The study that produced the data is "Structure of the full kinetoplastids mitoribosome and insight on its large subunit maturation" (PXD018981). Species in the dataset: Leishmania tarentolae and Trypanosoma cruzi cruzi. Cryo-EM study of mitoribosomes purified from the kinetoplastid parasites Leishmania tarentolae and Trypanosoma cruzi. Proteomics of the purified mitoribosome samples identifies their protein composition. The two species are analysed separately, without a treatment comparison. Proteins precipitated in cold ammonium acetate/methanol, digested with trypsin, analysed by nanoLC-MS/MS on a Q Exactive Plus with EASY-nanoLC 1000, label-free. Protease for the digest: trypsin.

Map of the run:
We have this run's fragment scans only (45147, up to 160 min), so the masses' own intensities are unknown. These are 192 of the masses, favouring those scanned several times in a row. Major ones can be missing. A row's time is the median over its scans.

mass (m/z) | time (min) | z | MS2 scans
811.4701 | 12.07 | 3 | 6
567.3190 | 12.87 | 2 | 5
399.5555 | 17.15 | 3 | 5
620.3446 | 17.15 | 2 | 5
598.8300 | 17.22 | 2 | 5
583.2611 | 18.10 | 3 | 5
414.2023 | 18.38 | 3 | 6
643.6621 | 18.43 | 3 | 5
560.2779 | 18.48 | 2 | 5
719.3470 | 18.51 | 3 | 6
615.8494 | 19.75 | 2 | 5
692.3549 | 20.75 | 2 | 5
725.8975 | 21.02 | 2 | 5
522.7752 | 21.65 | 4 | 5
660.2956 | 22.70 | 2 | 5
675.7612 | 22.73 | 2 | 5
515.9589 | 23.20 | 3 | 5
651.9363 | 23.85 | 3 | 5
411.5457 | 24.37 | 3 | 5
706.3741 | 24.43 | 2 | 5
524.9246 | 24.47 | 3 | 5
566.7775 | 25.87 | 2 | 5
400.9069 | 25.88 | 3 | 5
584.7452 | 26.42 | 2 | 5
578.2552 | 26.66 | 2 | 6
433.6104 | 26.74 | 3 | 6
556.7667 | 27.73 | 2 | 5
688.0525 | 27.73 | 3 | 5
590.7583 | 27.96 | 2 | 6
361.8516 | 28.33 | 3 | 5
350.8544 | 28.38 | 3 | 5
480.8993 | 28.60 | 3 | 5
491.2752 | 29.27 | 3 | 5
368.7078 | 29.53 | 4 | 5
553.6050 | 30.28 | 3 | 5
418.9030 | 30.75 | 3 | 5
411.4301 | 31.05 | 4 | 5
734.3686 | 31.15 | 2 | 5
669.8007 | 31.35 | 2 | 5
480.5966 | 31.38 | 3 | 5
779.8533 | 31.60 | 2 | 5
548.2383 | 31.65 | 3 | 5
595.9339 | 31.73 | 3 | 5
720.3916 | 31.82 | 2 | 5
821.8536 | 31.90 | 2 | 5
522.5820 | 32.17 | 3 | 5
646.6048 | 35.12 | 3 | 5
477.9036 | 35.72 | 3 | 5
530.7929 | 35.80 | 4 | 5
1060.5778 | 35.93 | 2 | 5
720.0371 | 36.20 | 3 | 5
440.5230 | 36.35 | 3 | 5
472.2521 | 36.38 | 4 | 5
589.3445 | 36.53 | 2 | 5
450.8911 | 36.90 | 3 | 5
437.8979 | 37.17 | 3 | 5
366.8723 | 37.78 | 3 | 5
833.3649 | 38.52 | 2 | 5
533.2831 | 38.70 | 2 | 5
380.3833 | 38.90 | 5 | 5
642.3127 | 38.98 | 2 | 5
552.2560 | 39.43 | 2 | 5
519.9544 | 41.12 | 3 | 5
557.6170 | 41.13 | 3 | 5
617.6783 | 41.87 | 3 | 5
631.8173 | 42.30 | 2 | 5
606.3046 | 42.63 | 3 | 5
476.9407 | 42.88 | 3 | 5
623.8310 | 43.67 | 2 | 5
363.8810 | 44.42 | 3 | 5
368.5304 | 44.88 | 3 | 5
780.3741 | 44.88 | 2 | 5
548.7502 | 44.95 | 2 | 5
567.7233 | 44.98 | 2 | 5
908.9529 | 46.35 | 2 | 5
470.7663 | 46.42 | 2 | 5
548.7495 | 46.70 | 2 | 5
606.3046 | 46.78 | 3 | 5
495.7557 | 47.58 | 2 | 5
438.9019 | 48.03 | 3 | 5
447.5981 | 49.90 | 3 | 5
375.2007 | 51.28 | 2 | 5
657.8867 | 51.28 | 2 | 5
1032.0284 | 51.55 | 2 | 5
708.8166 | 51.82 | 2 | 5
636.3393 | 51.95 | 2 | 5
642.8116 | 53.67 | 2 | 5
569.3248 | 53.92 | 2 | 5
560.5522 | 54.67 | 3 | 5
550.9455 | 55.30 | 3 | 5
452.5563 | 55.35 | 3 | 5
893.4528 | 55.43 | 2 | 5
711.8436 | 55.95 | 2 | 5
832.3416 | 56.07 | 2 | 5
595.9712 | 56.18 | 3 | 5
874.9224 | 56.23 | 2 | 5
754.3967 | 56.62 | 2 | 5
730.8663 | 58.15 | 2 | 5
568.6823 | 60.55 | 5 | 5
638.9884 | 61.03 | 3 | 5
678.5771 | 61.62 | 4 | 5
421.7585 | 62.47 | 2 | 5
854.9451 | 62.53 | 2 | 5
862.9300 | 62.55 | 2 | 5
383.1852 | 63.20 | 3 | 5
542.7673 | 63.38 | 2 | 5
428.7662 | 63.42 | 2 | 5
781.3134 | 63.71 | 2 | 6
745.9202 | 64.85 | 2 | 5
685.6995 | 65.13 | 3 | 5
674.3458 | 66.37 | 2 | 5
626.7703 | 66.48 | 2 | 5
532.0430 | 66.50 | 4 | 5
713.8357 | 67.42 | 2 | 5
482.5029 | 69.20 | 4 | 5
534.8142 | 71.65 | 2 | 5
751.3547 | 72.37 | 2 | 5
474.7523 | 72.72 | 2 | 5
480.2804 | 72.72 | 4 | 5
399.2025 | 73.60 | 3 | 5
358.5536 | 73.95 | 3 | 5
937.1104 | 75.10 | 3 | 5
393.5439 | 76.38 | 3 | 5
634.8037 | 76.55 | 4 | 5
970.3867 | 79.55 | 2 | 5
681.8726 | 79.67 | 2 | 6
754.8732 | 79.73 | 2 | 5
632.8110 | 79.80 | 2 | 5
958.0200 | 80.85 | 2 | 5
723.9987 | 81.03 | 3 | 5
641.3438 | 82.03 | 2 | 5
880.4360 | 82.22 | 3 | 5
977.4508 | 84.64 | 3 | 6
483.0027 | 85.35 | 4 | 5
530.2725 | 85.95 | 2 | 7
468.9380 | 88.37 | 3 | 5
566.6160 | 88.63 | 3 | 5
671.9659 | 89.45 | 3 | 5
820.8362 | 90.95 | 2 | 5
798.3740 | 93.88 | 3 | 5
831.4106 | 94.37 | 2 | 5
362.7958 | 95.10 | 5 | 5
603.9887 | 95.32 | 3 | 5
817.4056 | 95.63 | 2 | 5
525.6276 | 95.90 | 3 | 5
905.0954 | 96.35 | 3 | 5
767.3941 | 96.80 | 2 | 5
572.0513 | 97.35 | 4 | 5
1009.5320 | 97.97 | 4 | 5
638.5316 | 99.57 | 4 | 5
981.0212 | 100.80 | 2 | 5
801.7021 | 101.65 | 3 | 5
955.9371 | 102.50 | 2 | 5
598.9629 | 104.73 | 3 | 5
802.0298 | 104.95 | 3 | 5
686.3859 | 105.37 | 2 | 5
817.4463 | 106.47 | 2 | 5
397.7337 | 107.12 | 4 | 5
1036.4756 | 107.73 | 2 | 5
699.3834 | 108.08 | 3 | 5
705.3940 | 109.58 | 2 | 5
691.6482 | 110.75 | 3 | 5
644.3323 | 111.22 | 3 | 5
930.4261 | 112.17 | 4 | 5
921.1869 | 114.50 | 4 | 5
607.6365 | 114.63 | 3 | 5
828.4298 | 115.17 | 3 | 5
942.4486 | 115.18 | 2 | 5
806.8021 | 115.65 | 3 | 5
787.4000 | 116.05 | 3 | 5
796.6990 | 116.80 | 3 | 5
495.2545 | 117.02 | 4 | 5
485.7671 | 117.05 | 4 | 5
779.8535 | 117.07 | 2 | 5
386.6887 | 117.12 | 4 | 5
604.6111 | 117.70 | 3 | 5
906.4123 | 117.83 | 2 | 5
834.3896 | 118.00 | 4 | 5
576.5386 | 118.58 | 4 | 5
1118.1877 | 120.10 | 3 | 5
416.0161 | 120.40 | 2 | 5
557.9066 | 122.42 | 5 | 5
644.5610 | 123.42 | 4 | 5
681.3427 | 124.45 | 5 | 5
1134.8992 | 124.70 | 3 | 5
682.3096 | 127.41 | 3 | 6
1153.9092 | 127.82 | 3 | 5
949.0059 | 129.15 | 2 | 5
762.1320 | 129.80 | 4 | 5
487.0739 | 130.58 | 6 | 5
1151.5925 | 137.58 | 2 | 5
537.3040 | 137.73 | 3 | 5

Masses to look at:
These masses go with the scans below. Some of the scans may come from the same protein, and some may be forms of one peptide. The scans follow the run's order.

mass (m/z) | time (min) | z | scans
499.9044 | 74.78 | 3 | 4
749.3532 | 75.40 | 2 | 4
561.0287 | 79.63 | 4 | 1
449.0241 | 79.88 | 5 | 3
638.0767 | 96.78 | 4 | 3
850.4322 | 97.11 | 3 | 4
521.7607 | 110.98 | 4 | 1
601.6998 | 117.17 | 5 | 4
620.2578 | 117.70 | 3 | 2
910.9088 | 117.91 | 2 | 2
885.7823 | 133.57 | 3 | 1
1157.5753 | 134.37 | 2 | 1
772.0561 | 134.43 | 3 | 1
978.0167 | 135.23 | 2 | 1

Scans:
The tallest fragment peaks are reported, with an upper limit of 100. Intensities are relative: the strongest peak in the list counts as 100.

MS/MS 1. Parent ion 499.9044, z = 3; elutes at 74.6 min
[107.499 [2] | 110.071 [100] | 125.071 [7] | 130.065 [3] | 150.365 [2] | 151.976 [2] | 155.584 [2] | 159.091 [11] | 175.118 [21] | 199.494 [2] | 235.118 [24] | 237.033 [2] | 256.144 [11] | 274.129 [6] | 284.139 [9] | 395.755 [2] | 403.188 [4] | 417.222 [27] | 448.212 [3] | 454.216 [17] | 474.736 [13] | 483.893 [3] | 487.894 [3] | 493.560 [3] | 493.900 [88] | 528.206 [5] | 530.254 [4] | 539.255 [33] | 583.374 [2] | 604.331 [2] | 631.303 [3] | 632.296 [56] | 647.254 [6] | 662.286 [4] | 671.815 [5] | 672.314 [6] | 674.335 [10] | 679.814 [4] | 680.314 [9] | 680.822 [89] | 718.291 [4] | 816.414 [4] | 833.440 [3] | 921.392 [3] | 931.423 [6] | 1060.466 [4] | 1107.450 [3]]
Fragment annotation:
175.118  y1
604.331  y4
833.440  y7
417.222  y7(2+)
474.736  y8(2+)
539.255  y9(2+)
632.296  y10(2+)
680.822  y11(2+)
454.216  y11(3+)
235.118  b2
674.335  y5-NH3
816.414  y7-NH3
530.254  y9-H2O(2+)
671.815  y11-H2O(2+)
672.314  y11-NH3(2+)
403.188  b3-H2O
647.254  b5-H2O
718.291  b6-H2O
493.900  prec-H2O(3+)
256.144  int PW-CO
284.139  int PW
528.206  int PWED
110.071  immonium H
159.091  immonium W
Interpretation: HPWEDAASSWRR
Confidence: 0.99
Source protein: Enoyl-CoA hydratase/isomerase domain-containing protein (C3747_85g224, A0A2V2WJM7, Trypanosoma cruzi)

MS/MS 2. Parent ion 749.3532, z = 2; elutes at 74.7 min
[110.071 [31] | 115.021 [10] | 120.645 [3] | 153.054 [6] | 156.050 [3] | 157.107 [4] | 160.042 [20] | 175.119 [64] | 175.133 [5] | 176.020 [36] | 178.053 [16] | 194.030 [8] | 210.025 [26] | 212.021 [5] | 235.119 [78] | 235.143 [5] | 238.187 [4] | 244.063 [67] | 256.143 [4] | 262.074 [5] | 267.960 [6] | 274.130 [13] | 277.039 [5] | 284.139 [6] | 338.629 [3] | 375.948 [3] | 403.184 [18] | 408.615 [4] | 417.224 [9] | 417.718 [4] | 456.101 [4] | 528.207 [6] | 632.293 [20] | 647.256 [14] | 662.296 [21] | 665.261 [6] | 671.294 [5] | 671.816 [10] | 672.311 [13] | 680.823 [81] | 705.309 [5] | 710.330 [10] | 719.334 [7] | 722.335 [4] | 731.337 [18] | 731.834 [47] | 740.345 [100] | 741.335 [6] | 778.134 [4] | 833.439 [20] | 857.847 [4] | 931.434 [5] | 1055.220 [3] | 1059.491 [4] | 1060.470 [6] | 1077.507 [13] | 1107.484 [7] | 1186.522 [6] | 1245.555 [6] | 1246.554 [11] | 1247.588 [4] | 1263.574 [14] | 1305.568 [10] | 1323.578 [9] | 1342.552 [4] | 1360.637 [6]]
Same neutral mass as scan 1, in a different charge state and at about the same time. Recurring here: that scan's b2, y1, y7, y7(2+), y10(2+) and y11(2+).
Fragment annotation:
175.119  y1
833.439  y7
417.224  y7(2+)
1077.507  y9
1263.574  y10
632.293  y10(2+)
1360.637  y11
680.823  y11(2+)
235.119  b2
665.261  b5
1323.578  b11
662.296  b11(2+)
157.107  y1-H2O
931.434  y8-NH3
1059.491  y9-H2O
1060.470  y9-NH3
1246.554  y10-NH3
671.816  y11-H2O(2+)
672.311  y11-NH3(2+)
403.184  b3-H2O
647.256  b5-H2O
1305.568  b11-H2O
740.345  prec-H2O(2+)
256.143  int PW-CO
284.139  int PW
528.207  int PWED
110.071  immonium H
Interpretation: HPWEDAASSWRR
Confidence: 0.90
Source protein: Enoyl-CoA hydratase/isomerase domain-containing protein (C3747_85g224, A0A2V2WJM7, Trypanosoma cruzi)

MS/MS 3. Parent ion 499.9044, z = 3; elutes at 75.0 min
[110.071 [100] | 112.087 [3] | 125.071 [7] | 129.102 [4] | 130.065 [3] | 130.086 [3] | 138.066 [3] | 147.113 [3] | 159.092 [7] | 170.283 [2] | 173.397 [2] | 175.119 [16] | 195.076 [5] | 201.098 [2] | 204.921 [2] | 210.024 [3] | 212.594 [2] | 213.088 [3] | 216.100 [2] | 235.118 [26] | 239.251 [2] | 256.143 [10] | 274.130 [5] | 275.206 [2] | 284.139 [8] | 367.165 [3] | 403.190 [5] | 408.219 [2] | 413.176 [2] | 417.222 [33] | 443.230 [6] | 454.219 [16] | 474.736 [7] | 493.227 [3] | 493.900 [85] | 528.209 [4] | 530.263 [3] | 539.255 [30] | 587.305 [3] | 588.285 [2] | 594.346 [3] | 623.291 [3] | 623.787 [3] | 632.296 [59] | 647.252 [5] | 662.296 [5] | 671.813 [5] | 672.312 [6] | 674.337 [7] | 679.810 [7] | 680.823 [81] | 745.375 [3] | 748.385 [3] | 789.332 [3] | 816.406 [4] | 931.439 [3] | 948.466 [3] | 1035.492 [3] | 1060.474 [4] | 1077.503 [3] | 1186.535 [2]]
The same precursor as scan 1 and at about the same time. The peaks in common include scan 1's b2, y1, y7(2+), y8(2+), y9(2+), y10(2+), y11(2+) and y11(3+).
Fragment annotation:
175.119  y1
417.222  y7(2+)
948.466  y8
474.736  y8(2+)
1077.503  y9
539.255  y9(2+)
632.296  y10(2+)
680.823  y11(2+)
454.219  y11(3+)
235.118  b2
662.296  b11(2+)
587.305  y4-NH3
674.337  y5-NH3
745.375  y6-NH3
816.406  y7-NH3
408.219  y7-H2O(2+)
931.439  y8-NH3
1060.474  y9-NH3
623.291  y10-H2O(2+)
623.787  y10-NH3(2+)
671.813  y11-H2O(2+)
672.312  y11-NH3(2+)
403.190  b3-H2O
647.252  b5-H2O
789.332  b7-H2O
493.900  prec-H2O(3+)
256.143  int PW-CO
284.139  int PW
528.209  int PWED
110.071  immonium H
112.087  immonium R-NH3
159.092  immonium W
Interpretation: HPWEDAASSWRR
Confidence: 0.99
Source protein: Enoyl-CoA hydratase/isomerase domain-containing protein (C3747_85g224, A0A2V2WJM7, Trypanosoma cruzi)

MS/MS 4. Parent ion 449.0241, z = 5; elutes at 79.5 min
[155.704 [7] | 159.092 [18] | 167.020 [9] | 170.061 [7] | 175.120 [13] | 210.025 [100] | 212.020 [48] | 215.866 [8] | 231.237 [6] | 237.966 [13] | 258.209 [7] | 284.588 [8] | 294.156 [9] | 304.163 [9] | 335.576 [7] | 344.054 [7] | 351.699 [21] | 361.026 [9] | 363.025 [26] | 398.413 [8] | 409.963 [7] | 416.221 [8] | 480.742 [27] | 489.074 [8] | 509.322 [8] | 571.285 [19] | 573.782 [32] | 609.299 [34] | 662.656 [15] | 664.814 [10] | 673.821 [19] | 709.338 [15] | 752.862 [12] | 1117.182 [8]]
Fragment annotation:
175.120  y1
304.163  y2
351.699  y5(2+)
416.221  y6(2+)
480.742  y7(2+)
573.782  y8(2+)
673.821  y10(2+)
709.338  y11(2+)
752.862  y12(2+)
662.656  y16(3+)
609.299  b6
664.814  y10-H2O(2+)
294.156  int GVH
159.092  immonium W
Interpretation: VGVHTDKSAEAWEEIREER
Confidence: 0.99
Source protein: Enoyl-CoA hydratase/isomerase domain-containing protein (C3747_85g224, A0A2V2WJM7, Trypanosoma cruzi)

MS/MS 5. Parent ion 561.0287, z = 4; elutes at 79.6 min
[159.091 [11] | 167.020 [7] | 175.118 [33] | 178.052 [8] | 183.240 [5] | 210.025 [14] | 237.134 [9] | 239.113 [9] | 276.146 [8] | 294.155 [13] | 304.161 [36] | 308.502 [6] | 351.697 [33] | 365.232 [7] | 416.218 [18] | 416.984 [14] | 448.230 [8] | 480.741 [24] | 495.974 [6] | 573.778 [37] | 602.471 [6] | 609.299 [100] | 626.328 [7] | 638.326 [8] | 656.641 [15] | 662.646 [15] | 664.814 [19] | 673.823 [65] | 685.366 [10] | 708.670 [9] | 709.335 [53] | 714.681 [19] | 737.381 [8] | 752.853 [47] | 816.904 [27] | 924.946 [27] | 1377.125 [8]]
Same neutral mass as scan 4, at another charge and at about the same time. Recurring here: that scan's y5(2+), y6(2+), y7(2+), y8(2+), y10(2+), y11(2+), y12(2+) and y16(3+).
Fragment annotation:
175.118  y1
304.161  y2
351.697  y5(2+)
416.218  y6(2+)
480.741  y7(2+)
573.778  y8(2+)
673.823  y10(2+)
709.335  y11(2+)
752.853  y12(2+)
816.904  y13(2+)
924.946  y15(2+)
662.646  y16(3+)
714.681  y18(3+)
609.299  b6
737.381  b7
448.230  b9(2+)
685.366  y5-NH3
664.814  y10-H2O(2+)
237.134  int VH
239.113  int HT
294.155  int GVH
159.091  immonium W
Interpretation: VGVHTDKSAEAWEEIREER
Confidence: 0.99
Source protein: Enoyl-CoA hydratase/isomerase domain-containing protein (C3747_85g224, A0A2V2WJM7, Trypanosoma cruzi)

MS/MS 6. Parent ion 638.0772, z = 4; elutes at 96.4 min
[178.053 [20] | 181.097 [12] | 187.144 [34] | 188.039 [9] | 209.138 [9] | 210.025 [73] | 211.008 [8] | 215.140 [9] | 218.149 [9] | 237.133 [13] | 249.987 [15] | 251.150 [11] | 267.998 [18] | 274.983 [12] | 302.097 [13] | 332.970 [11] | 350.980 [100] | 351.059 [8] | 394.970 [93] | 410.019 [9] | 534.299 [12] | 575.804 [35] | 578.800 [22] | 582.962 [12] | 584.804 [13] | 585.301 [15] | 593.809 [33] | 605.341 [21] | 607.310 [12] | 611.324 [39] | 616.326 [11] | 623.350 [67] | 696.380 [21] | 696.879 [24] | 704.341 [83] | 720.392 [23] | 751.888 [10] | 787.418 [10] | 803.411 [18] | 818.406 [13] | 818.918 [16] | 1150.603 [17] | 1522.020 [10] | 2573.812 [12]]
Fragment annotation:
218.149  y2
704.341  y6
803.411  y7
1150.603  y10
575.804  y10(2+)
611.324  y11(2+)
696.380  y13(2+)
818.406  y15(2+)
251.150  b2
623.350  b6
582.962  b16(3+)
751.888  y14-H2O(2+)
534.299  b5-H2O
605.341  b6-H2O
302.097  int DEG
696.879  y13(2+) isotope
Interpretation: LHTSLAYQDEGIAPLHVPTQC(+57.02)AK
Confidence: 0.90
Source protein: Enoyl-CoA hydratase/isomerase domain-containing protein (C3747_85g224, A0A2V2WJM7, Trypanosoma cruzi)

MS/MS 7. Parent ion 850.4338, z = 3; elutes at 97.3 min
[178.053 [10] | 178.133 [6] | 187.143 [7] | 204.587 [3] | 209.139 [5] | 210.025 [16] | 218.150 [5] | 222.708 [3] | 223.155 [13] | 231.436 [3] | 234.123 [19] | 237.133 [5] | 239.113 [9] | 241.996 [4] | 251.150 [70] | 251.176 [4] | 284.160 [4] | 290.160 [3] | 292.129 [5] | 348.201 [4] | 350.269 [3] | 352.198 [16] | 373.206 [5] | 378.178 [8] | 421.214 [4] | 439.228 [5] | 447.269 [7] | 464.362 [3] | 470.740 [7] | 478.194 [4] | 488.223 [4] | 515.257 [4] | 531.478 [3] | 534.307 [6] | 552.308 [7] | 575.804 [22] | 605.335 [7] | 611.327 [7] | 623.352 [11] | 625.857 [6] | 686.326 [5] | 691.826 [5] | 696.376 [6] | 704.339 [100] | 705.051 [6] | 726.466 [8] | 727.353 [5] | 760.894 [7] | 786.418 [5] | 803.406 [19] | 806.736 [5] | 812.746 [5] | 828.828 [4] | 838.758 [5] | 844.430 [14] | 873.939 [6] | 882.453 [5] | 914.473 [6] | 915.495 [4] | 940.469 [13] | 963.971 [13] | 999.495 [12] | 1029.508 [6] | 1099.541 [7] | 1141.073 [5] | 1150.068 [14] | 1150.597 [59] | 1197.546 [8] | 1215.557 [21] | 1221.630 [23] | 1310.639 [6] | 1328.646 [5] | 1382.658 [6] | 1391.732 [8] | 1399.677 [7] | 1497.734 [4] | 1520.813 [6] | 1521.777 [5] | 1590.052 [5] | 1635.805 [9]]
The same neutral mass as scan 6, at another charge. Recurring here: that scan's b6, y2, y6, y7, y10, y10(2+), y11(2+) and y13(2+).
Fragment annotation:
218.150  y2
378.178  y3
704.339  y6
803.406  y7
940.469  y8
470.740  y8(2+)
1150.597  y10
575.804  y10(2+)
1221.630  y11
611.327  y11(2+)
1391.732  y13
696.376  y13(2+)
1520.813  y14
760.894  y14(2+)
1635.805  y15
882.453  y16(2+)
963.971  y17(2+)
999.495  y18(2+)
1099.541  y20(2+)
1150.068  y21(2+)
251.150  b2
352.198  b3
439.228  b4
552.308  b5
623.352  b6
786.418  b7
914.473  b8
1029.508  b9
515.257  b9(2+)
1215.557  b11
1328.646  b12
1399.677  b13
873.939  b16(2+)
686.326  y6-H2O
1141.073  y21-H2O(2+)
421.214  b4-H2O
534.307  b5-H2O
605.335  b6-H2O
1197.546  b11-H2O
1310.639  b12-H2O
1382.658  b13-NH3
691.826  b13-NH3(2+)
223.155  a2
844.430  prec-H2O(3+)
209.139  int HV-CO
237.133  int HV
239.113  int HT
292.129  int YQ
348.201  int PLH
373.206  int TSLA
447.269  int PLHV
478.194  int AYQD
Interpretation: LHTSLAYQDEGIAPLHVPTQC(+57.02)AK
Confidence: 0.99
Source protein: Enoyl-CoA hydratase/isomerase domain-containing protein (C3747_85g224, A0A2V2WJM7, Trypanosoma cruzi)

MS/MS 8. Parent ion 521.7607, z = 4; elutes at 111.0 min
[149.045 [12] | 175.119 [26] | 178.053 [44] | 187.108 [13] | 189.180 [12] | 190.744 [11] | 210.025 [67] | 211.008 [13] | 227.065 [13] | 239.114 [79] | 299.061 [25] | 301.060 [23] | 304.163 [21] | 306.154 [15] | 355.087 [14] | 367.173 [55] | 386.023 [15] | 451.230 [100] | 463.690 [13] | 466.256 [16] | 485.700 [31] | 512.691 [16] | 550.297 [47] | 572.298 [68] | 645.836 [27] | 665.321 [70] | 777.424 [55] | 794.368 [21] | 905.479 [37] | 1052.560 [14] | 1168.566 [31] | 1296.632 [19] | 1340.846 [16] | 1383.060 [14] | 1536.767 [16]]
Fragment annotation:
175.119  y1
304.163  y2
451.230  y3
550.297  y4
665.321  y5
794.368  y6
239.114  b2
367.173  b3
466.256  b8(2+)
572.298  b10(2+)
645.836  b11(2+)
Interpretation: THQPTRPLPDFEDVFER
Confidence: 0.99
Source protein: Enoyl-CoA hydratase/isomerase domain-containing protein (C3747_85g224, A0A2V2WJM7, Trypanosoma cruzi)

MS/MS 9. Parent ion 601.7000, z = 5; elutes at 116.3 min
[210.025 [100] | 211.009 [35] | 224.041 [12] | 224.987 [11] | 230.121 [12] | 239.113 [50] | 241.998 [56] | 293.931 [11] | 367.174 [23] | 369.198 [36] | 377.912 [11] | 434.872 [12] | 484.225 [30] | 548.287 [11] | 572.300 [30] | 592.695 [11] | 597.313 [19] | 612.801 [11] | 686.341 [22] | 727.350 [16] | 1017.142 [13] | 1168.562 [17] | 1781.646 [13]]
Relative to scan 8, the neutral mass is about 920.45 Da heavier. The peaks in common include scan 8's b2, b3 and b10(2+).
Fragment annotation:
369.198  y3
484.225  y4
597.313  y5
548.287  y9(2+)
612.801  y10(2+)
686.341  y11(2+)
239.113  b2
367.174  b3
572.300  b10(2+)
727.350  b18(3+)
Interpretation: THQPTRPLPDFEDVFERNVEIDGHR
Confidence: 0.90
Source protein: Enoyl-CoA hydratase/isomerase domain-containing protein (C3747_85g224, A0A2V2WJM7, Trypanosoma cruzi)

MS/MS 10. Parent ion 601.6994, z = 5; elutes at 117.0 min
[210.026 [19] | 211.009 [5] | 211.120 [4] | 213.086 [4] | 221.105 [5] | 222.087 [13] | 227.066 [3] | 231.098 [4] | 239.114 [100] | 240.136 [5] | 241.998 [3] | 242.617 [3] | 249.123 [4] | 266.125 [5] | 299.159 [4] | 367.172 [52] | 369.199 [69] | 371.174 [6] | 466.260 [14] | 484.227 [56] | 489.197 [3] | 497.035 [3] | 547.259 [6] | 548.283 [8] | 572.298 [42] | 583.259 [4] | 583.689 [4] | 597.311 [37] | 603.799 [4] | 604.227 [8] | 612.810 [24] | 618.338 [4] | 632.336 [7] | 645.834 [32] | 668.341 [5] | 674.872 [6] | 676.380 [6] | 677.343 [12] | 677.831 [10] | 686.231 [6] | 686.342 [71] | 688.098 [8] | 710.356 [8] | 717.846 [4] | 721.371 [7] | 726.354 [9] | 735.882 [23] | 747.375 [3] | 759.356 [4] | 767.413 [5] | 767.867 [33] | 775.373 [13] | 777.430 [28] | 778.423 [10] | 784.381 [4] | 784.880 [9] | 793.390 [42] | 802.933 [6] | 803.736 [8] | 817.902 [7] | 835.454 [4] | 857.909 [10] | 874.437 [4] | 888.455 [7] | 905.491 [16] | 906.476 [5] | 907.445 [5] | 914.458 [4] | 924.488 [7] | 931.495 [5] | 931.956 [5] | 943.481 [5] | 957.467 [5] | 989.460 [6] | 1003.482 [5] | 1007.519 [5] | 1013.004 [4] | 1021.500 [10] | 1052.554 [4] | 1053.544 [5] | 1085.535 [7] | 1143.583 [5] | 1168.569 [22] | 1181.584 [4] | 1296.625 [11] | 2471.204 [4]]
Same precursor as scan 9. The peaks in common include scan 9's b3, b10(2+), y3, y4, y5, y9(2+), y10(2+) and y11(2+).
Fragment annotation:
369.199  y3
484.227  y4
242.617  y4(2+)
597.311  y5
299.159  y5(2+)
726.354  y6
548.283  y9(2+)
612.810  y10(2+)
686.342  y11(2+)
735.882  y12(2+)
793.390  y13(2+)
857.909  y14(2+)
239.114  b2
367.172  b3
721.371  b6
466.260  b8(2+)
1143.583  b10
572.298  b10(2+)
645.834  b11(2+)
710.356  b12(2+)
767.867  b13(2+)
603.799  y10-H2O(2+)
677.343  y11-H2O(2+)
677.831  y11-NH3(2+)
784.381  y13-H2O(2+)
784.880  y13-NH3(2+)
221.105  b2-H2O
547.259  b5-H2O
759.356  b13-NH3(2+)
211.120  a2
213.086  int PD
266.125  int HQ
489.197  int PDFE
604.227  int PDFED
Interpretation: THQPTRPLPDFEDVFERNVEIDGHR
Confidence: 0.99
Source protein: Enoyl-CoA hydratase/isomerase domain-containing protein (C3747_85g224, A0A2V2WJM7, Trypanosoma cruzi)

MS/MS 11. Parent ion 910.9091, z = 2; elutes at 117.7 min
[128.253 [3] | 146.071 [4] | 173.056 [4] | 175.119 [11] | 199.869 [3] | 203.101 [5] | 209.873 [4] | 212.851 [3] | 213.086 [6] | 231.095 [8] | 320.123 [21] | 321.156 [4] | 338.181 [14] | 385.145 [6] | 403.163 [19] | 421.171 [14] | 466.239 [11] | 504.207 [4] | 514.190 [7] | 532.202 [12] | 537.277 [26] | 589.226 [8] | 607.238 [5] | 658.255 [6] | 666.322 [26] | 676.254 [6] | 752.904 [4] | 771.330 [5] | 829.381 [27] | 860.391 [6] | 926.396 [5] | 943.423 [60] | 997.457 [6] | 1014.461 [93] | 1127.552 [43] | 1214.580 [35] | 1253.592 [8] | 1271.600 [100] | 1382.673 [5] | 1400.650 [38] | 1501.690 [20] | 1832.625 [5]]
Fragment annotation:
175.119  y1
338.181  y2
466.239  y3
537.277  y4
666.322  y5
829.381  y6
943.423  y7
1014.461  y8
1127.552  y9
1214.580  y10
1271.600  y11
1400.650  y12
1501.690  y13
173.056  b2
320.123  b3
421.171  b4
607.238  b6
321.156  y2-NH3
926.396  y7-NH3
1253.592  y11-H2O
403.163  b4-H2O
532.202  b5-H2O
589.226  b6-H2O
676.254  b7-H2O
860.391  b9-H2O
Interpretation: DGFTEGSLANYEAQYR
Confidence: 0.99
Source protein: Enoyl-CoA hydratase/isomerase domain-containing protein (C3747_85g224, A0A2V2WJM7, Trypanosoma cruzi)

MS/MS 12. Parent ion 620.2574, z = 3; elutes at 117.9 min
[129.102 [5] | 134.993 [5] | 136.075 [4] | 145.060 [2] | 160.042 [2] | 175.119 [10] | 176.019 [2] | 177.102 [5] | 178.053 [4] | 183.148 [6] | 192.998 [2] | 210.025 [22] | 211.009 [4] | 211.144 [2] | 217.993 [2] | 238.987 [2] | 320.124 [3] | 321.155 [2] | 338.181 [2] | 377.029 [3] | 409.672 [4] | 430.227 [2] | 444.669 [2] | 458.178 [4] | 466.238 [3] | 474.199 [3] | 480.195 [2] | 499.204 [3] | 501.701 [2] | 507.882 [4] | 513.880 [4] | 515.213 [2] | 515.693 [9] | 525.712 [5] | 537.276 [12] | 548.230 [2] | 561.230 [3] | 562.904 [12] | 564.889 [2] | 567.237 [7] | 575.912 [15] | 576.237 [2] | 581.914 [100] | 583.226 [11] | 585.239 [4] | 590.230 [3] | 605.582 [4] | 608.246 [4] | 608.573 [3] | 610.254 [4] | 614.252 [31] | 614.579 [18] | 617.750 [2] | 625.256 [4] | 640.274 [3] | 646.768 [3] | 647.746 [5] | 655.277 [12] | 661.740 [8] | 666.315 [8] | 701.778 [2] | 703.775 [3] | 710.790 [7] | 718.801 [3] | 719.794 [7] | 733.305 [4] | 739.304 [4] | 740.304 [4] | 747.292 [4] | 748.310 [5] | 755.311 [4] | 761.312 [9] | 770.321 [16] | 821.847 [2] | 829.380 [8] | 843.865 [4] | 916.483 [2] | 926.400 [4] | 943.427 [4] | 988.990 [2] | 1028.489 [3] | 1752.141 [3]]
Relative to scan 11, the neutral mass is about 37.95 Da heavier. The peaks in common include that scan's b3, y1, y2, y3, y4, y5, y6 and y7.
Fragment annotation:
175.119  y1
338.181  y2
466.238  y3
537.276  y4
666.315  y5
829.380  y6
943.427  y7
719.794  y12(2+)
770.321  y13(2+)
513.880  y13(3+)
843.865  y14(2+)
562.904  y14(3+)
581.914  y15(3+)
320.124  b3
321.155  y2-NH3
926.400  y7-NH3
710.790  y12-H2O(2+)
761.312  y13-H2O(2+)
145.060  a2
614.252  prec-H2O(3+)
614.579  prec-NH3(3+)
136.075  immonium Y
Interpretation: DGFTEGSLANYEAQYR plus a calcium ion in place of two protons (+37.947 Da), site not determined
Confidence: 0.90
Source protein: Enoyl-CoA hydratase/isomerase domain-containing protein (C3747_85g224, A0A2V2WJM7, Trypanosoma cruzi)

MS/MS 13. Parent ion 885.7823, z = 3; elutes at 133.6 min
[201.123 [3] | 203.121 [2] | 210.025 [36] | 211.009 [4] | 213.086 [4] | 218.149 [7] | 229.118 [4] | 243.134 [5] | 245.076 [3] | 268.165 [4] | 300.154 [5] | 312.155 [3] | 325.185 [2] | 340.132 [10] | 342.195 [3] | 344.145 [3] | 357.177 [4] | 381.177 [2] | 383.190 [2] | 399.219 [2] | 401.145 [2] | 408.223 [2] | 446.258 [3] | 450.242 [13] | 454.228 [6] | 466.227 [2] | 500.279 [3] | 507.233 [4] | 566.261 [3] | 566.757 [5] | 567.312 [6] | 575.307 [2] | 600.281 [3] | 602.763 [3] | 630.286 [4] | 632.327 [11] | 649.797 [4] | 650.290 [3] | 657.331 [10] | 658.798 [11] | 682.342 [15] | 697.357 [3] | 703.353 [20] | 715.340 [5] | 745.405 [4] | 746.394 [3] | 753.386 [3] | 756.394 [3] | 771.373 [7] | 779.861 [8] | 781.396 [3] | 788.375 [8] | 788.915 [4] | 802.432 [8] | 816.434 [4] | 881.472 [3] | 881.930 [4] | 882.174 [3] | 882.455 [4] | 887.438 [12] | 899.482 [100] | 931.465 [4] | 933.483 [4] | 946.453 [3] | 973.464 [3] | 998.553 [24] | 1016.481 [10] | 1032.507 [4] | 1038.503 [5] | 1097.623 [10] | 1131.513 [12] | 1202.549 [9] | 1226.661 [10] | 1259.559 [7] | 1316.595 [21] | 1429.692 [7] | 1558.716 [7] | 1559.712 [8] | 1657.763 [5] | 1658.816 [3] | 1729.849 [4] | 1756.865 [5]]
Fragment annotation:
218.149  y2
446.258  y4
575.307  y5
632.327  y6
745.405  y7
802.432  y8
899.482  y9
450.242  y9(2+)
998.553  y10
1097.623  y11
1226.661  y12
342.195  b3
657.331  b6
788.375  b7
887.438  b8
1016.481  b9
1131.513  b10
566.261  b10(2+)
1202.549  b11
1259.559  b12
630.286  b12(2+)
1316.595  b13
658.798  b13(2+)
1429.692  b14
715.340  b14(2+)
1558.716  b15
779.861  b15(2+)
1657.763  b16
1756.865  b17
201.123  y2-NH3
881.472  y9-H2O
882.455  y9-NH3
649.797  b13-H2O(2+)
650.290  b13-NH3(2+)
1032.507  b21-NH3(2+)
229.118  int VE
243.134  int LE
245.076  int ED
268.165  int PGL
300.154  int GLE
325.185  int PGLG
344.145  int VED
357.177  int GGLE
454.228  int PGLGE
567.312  int PGLGEL
1559.712  b15 isotope
Interpretation: ANRISDMVEDAGGLEVVPGLGELDAK
Confidence: 0.99
Source protein: Enoyl-CoA hydratase/isomerase domain-containing protein (C3747_85g224, A0A2V2WJM7, Trypanosoma cruzi)

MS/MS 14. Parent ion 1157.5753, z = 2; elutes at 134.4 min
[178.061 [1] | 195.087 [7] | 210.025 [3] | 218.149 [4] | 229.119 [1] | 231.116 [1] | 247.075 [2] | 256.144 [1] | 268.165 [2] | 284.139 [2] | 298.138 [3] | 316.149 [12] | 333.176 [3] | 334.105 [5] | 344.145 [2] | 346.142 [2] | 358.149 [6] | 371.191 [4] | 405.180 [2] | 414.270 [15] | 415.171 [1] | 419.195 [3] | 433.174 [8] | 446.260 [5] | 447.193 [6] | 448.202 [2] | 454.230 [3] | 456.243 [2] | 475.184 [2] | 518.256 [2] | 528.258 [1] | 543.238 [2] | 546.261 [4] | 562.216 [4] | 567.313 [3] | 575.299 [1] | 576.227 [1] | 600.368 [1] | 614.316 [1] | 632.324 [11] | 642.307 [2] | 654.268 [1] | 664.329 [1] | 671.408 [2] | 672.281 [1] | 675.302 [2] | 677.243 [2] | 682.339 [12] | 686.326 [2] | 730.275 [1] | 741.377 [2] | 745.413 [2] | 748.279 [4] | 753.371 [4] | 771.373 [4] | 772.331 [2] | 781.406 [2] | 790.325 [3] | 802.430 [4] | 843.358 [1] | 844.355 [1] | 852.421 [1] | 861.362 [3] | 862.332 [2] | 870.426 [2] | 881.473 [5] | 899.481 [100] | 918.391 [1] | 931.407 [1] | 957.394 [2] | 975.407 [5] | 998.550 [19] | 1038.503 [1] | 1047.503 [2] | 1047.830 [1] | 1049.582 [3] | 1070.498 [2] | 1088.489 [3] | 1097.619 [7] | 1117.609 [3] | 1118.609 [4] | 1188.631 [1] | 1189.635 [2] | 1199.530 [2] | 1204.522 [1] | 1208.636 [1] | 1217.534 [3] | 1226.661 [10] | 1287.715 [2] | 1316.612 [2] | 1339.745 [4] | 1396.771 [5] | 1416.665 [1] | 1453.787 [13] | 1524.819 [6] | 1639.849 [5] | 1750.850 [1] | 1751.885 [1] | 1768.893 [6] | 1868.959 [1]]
Compared with scan 13, the neutral mass is about 341.19 Da lighter. Shared peaks include scan 13's y5, y6, y7, y8, y9, y10, y11 and y12. Shifted by that mass: scan 13's b6 to 316.149 (b3 here), b7 to 447.193 (b4 here), b8 to 546.261 (b5 here), b9 to 675.302 (b6 here), b10 to 790.325 (b7 here).
Fragment annotation:
218.149  y2
333.176  y3
446.260  y4
575.299  y5
632.324  y6
745.413  y7
802.430  y8
899.481  y9
998.550  y10
1097.619  y11
1226.661  y12
1339.745  y13
1396.771  y14
1453.787  y15
1524.819  y16
1639.849  y17
1768.893  y18
316.149  b3
447.193  b4
546.261  b5
675.302  b6
790.325  b7
861.362  b8
918.391  b9
975.407  b10
1088.489  b11
1217.534  b12
1316.612  b13
614.316  y6-H2O
881.473  y9-H2O
298.138  b3-H2O
843.358  b8-H2O
957.394  b10-H2O
1199.530  b12-H2O
419.195  a4
229.119  int VE
231.116  int MV
247.075  int DM
268.165  int PGL
334.105  int SDM
344.145  int VED
346.142  int DMV
433.174  int SDMV
454.230  int PGLGE
475.184  int DMVE
567.313  int PGLGEL
844.355  b8-H2O isotope
Interpretation: ISDMVEDAGGLEVVPGLGELDAK
Confidence: 0.99
Source protein: Enoyl-CoA hydratase/isomerase domain-containing protein (C3747_85g224, A0A2V2WJM7, Trypanosoma cruzi)

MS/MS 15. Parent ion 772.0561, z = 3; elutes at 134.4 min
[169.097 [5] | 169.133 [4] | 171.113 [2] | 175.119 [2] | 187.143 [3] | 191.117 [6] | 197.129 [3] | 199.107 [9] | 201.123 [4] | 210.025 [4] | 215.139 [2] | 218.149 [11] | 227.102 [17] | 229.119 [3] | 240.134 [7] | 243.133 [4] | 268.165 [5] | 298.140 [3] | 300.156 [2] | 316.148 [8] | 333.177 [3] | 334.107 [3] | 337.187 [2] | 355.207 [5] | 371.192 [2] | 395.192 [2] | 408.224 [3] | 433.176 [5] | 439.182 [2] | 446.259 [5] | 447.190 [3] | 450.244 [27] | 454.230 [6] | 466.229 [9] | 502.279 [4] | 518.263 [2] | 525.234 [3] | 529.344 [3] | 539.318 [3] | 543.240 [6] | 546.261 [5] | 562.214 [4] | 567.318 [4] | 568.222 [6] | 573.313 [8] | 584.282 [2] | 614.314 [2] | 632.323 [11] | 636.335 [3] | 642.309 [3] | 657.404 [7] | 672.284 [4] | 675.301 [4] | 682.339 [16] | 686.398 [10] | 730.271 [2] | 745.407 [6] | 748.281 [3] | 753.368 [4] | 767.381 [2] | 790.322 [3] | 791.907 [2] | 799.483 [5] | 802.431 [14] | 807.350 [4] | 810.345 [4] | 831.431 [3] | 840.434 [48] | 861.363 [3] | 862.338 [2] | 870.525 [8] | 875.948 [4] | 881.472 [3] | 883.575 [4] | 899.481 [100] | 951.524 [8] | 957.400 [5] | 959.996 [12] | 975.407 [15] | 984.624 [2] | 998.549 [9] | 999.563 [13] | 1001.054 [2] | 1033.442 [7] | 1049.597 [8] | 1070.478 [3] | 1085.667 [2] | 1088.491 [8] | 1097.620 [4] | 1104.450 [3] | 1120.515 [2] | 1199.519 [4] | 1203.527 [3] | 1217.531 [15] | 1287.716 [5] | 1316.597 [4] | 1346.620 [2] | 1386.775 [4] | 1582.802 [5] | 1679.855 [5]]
The same neutral mass as scan 14, in a different charge state and at about the same time. Shared peaks include that scan's y3, y4, y6, y7, y8, y9, y10 and y11.
Fragment annotation:
218.149  y2
333.177  y3
446.259  y4
632.323  y6
745.407  y7
802.431  y8
899.481  y9
450.244  y9(2+)
998.549  y10
1097.620  y11
201.123  b2
316.148  b3
447.190  b4
546.261  b5
675.301  b6
790.322  b7
861.363  b8
975.407  b10
1088.491  b11
1217.531  b12
1316.597  b13
614.314  y6-H2O
881.472  y9-H2O
875.948  y18-H2O(2+)
298.140  b3-H2O
957.400  b10-H2O
1070.478  b11-H2O
1199.519  b12-H2O
518.263  a5
169.133  int VP-CO
171.113  int GL
197.129  int VP
215.139  int LE-CO
229.119  int VE
243.133  int LE
268.165  int PGL
300.156  int GLE
334.107  int SDM
433.176  int SDMV
454.230  int PGLGE
Interpretation: ISDMVEDAGGLEVVPGLGELDAK
Confidence: 0.99
Source protein: Enoyl-CoA hydratase/isomerase domain-containing protein (C3747_85g224, A0A2V2WJM7, Trypanosoma cruzi)
Probable co-eluting peptide: AFPVC(+57.02)NLKVSDTTLLQQLIR [z=3] - y1 175.119, y4 529.344, y5 657.404, y7 883.575, y8 984.624, y9 1085.667, y11 1287.716

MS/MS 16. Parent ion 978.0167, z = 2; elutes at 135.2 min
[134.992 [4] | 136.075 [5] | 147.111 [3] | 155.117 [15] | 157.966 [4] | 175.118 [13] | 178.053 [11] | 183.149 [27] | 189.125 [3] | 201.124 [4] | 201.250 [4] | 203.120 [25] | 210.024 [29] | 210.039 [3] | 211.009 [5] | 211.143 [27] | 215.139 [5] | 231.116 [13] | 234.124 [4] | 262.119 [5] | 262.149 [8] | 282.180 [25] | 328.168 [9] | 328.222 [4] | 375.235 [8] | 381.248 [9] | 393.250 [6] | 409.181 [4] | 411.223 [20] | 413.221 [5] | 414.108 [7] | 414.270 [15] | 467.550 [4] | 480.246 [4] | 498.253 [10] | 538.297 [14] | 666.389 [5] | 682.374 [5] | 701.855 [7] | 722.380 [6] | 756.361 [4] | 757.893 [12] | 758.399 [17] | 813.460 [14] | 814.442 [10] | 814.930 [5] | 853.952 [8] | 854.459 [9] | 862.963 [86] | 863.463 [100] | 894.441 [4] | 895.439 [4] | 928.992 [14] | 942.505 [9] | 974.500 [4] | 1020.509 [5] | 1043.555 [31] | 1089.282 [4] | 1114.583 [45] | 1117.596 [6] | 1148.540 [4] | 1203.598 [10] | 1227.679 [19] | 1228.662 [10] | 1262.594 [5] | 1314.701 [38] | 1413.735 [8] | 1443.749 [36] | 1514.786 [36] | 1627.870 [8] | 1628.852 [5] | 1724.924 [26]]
Fragment annotation:
175.118  y1
262.149  y2
375.235  y3
538.297  y4
666.389  y5
813.460  y6
942.505  y7
1043.555  y8
1114.583  y9
1227.679  y10
1314.701  y11
1443.749  y12
722.380  y12(2+)
1514.786  y13
757.893  y13(2+)
1627.870  y14
814.442  y14(2+)
1724.924  y15
862.963  y15(2+)
231.116  b2
328.168  b3
853.952  y15-H2O(2+)
854.459  y15-NH3(2+)
203.120  a2
183.149  int PL-CO
201.124  int SL
211.143  int PL
282.180  int PLA
411.223  int PLAE
413.221  int MPLA
498.253  int PLAES
136.075  immonium Y
758.399  y13(2+) isotope
863.463  y15(2+) isotope
Interpretation: VMPLAESLATEFKYISR
Confidence: 0.99
Source protein: Enoyl-CoA hydratase/isomerase domain-containing protein (C3747_85g224, A0A2V2WJM7, Trypanosoma cruzi)

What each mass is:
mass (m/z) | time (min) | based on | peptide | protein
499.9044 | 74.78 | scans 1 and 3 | HPWEDAASSWRR | Enoyl-CoA hydratase/isomerase domain-containing protein (A0A2V2WJM7)
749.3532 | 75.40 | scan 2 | HPWEDAASSWRR | Enoyl-CoA hydratase/isomerase domain-containing protein (A0A2V2WJM7)
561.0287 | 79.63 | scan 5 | VGVHTDKSAEAWEEIREER | Enoyl-CoA hydratase/isomerase domain-containing protein (A0A2V2WJM7)
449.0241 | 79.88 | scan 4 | VGVHTDKSAEAWEEIREER | Enoyl-CoA hydratase/isomerase domain-containing protein (A0A2V2WJM7)
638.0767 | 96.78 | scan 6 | LHTSLAYQDEGIAPLHVPTQC(+57.02)AK | Enoyl-CoA hydratase/isomerase domain-containing protein (A0A2V2WJM7)
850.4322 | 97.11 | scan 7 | LHTSLAYQDEGIAPLHVPTQC(+57.02)AK | Enoyl-CoA hydratase/isomerase domain-containing protein (A0A2V2WJM7)
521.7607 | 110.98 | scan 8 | THQPTRPLPDFEDVFER | Enoyl-CoA hydratase/isomerase domain-containing protein (A0A2V2WJM7)
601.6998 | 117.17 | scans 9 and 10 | THQPTRPLPDFEDVFERNVEIDGHR | Enoyl-CoA hydratase/isomerase domain-containing protein (A0A2V2WJM7)
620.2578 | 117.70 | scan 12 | DGFTEGSLANYEAQYR with a calcium ion in place of two protons (+37.947 Da) (unlocalised) | Enoyl-CoA hydratase/isomerase domain-containing protein (A0A2V2WJM7)
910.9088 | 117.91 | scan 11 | DGFTEGSLANYEAQYR | Enoyl-CoA hydratase/isomerase domain-containing protein (A0A2V2WJM7)
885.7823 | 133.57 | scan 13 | ANRISDMVEDAGGLEVVPGLGELDAK | Enoyl-CoA hydratase/isomerase domain-containing protein (A0A2V2WJM7)
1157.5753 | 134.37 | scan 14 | ISDMVEDAGGLEVVPGLGELDAK | Enoyl-CoA hydratase/isomerase domain-containing protein (A0A2V2WJM7)
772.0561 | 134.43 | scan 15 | ISDMVEDAGGLEVVPGLGELDAK | Enoyl-CoA hydratase/isomerase domain-containing protein (A0A2V2WJM7)
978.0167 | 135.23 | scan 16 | VMPLAESLATEFKYISR | Enoyl-CoA hydratase/isomerase domain-containing protein (A0A2V2WJM7)

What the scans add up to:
- Scans 1, 2, 3, 4, 5, 6, 7, 8, 9, 10, 11, 12, 13, 14, 15 and 16: 9 peptides of Enoyl-CoA hydratase/isomerase domain-containing protein (C3747_85g224, A0A2V2WJM7, Trypanosoma cruzi). These scans cover residues 812-828, 838-856, 863-887, 910-958 and 984-1011 of its 1181 residues.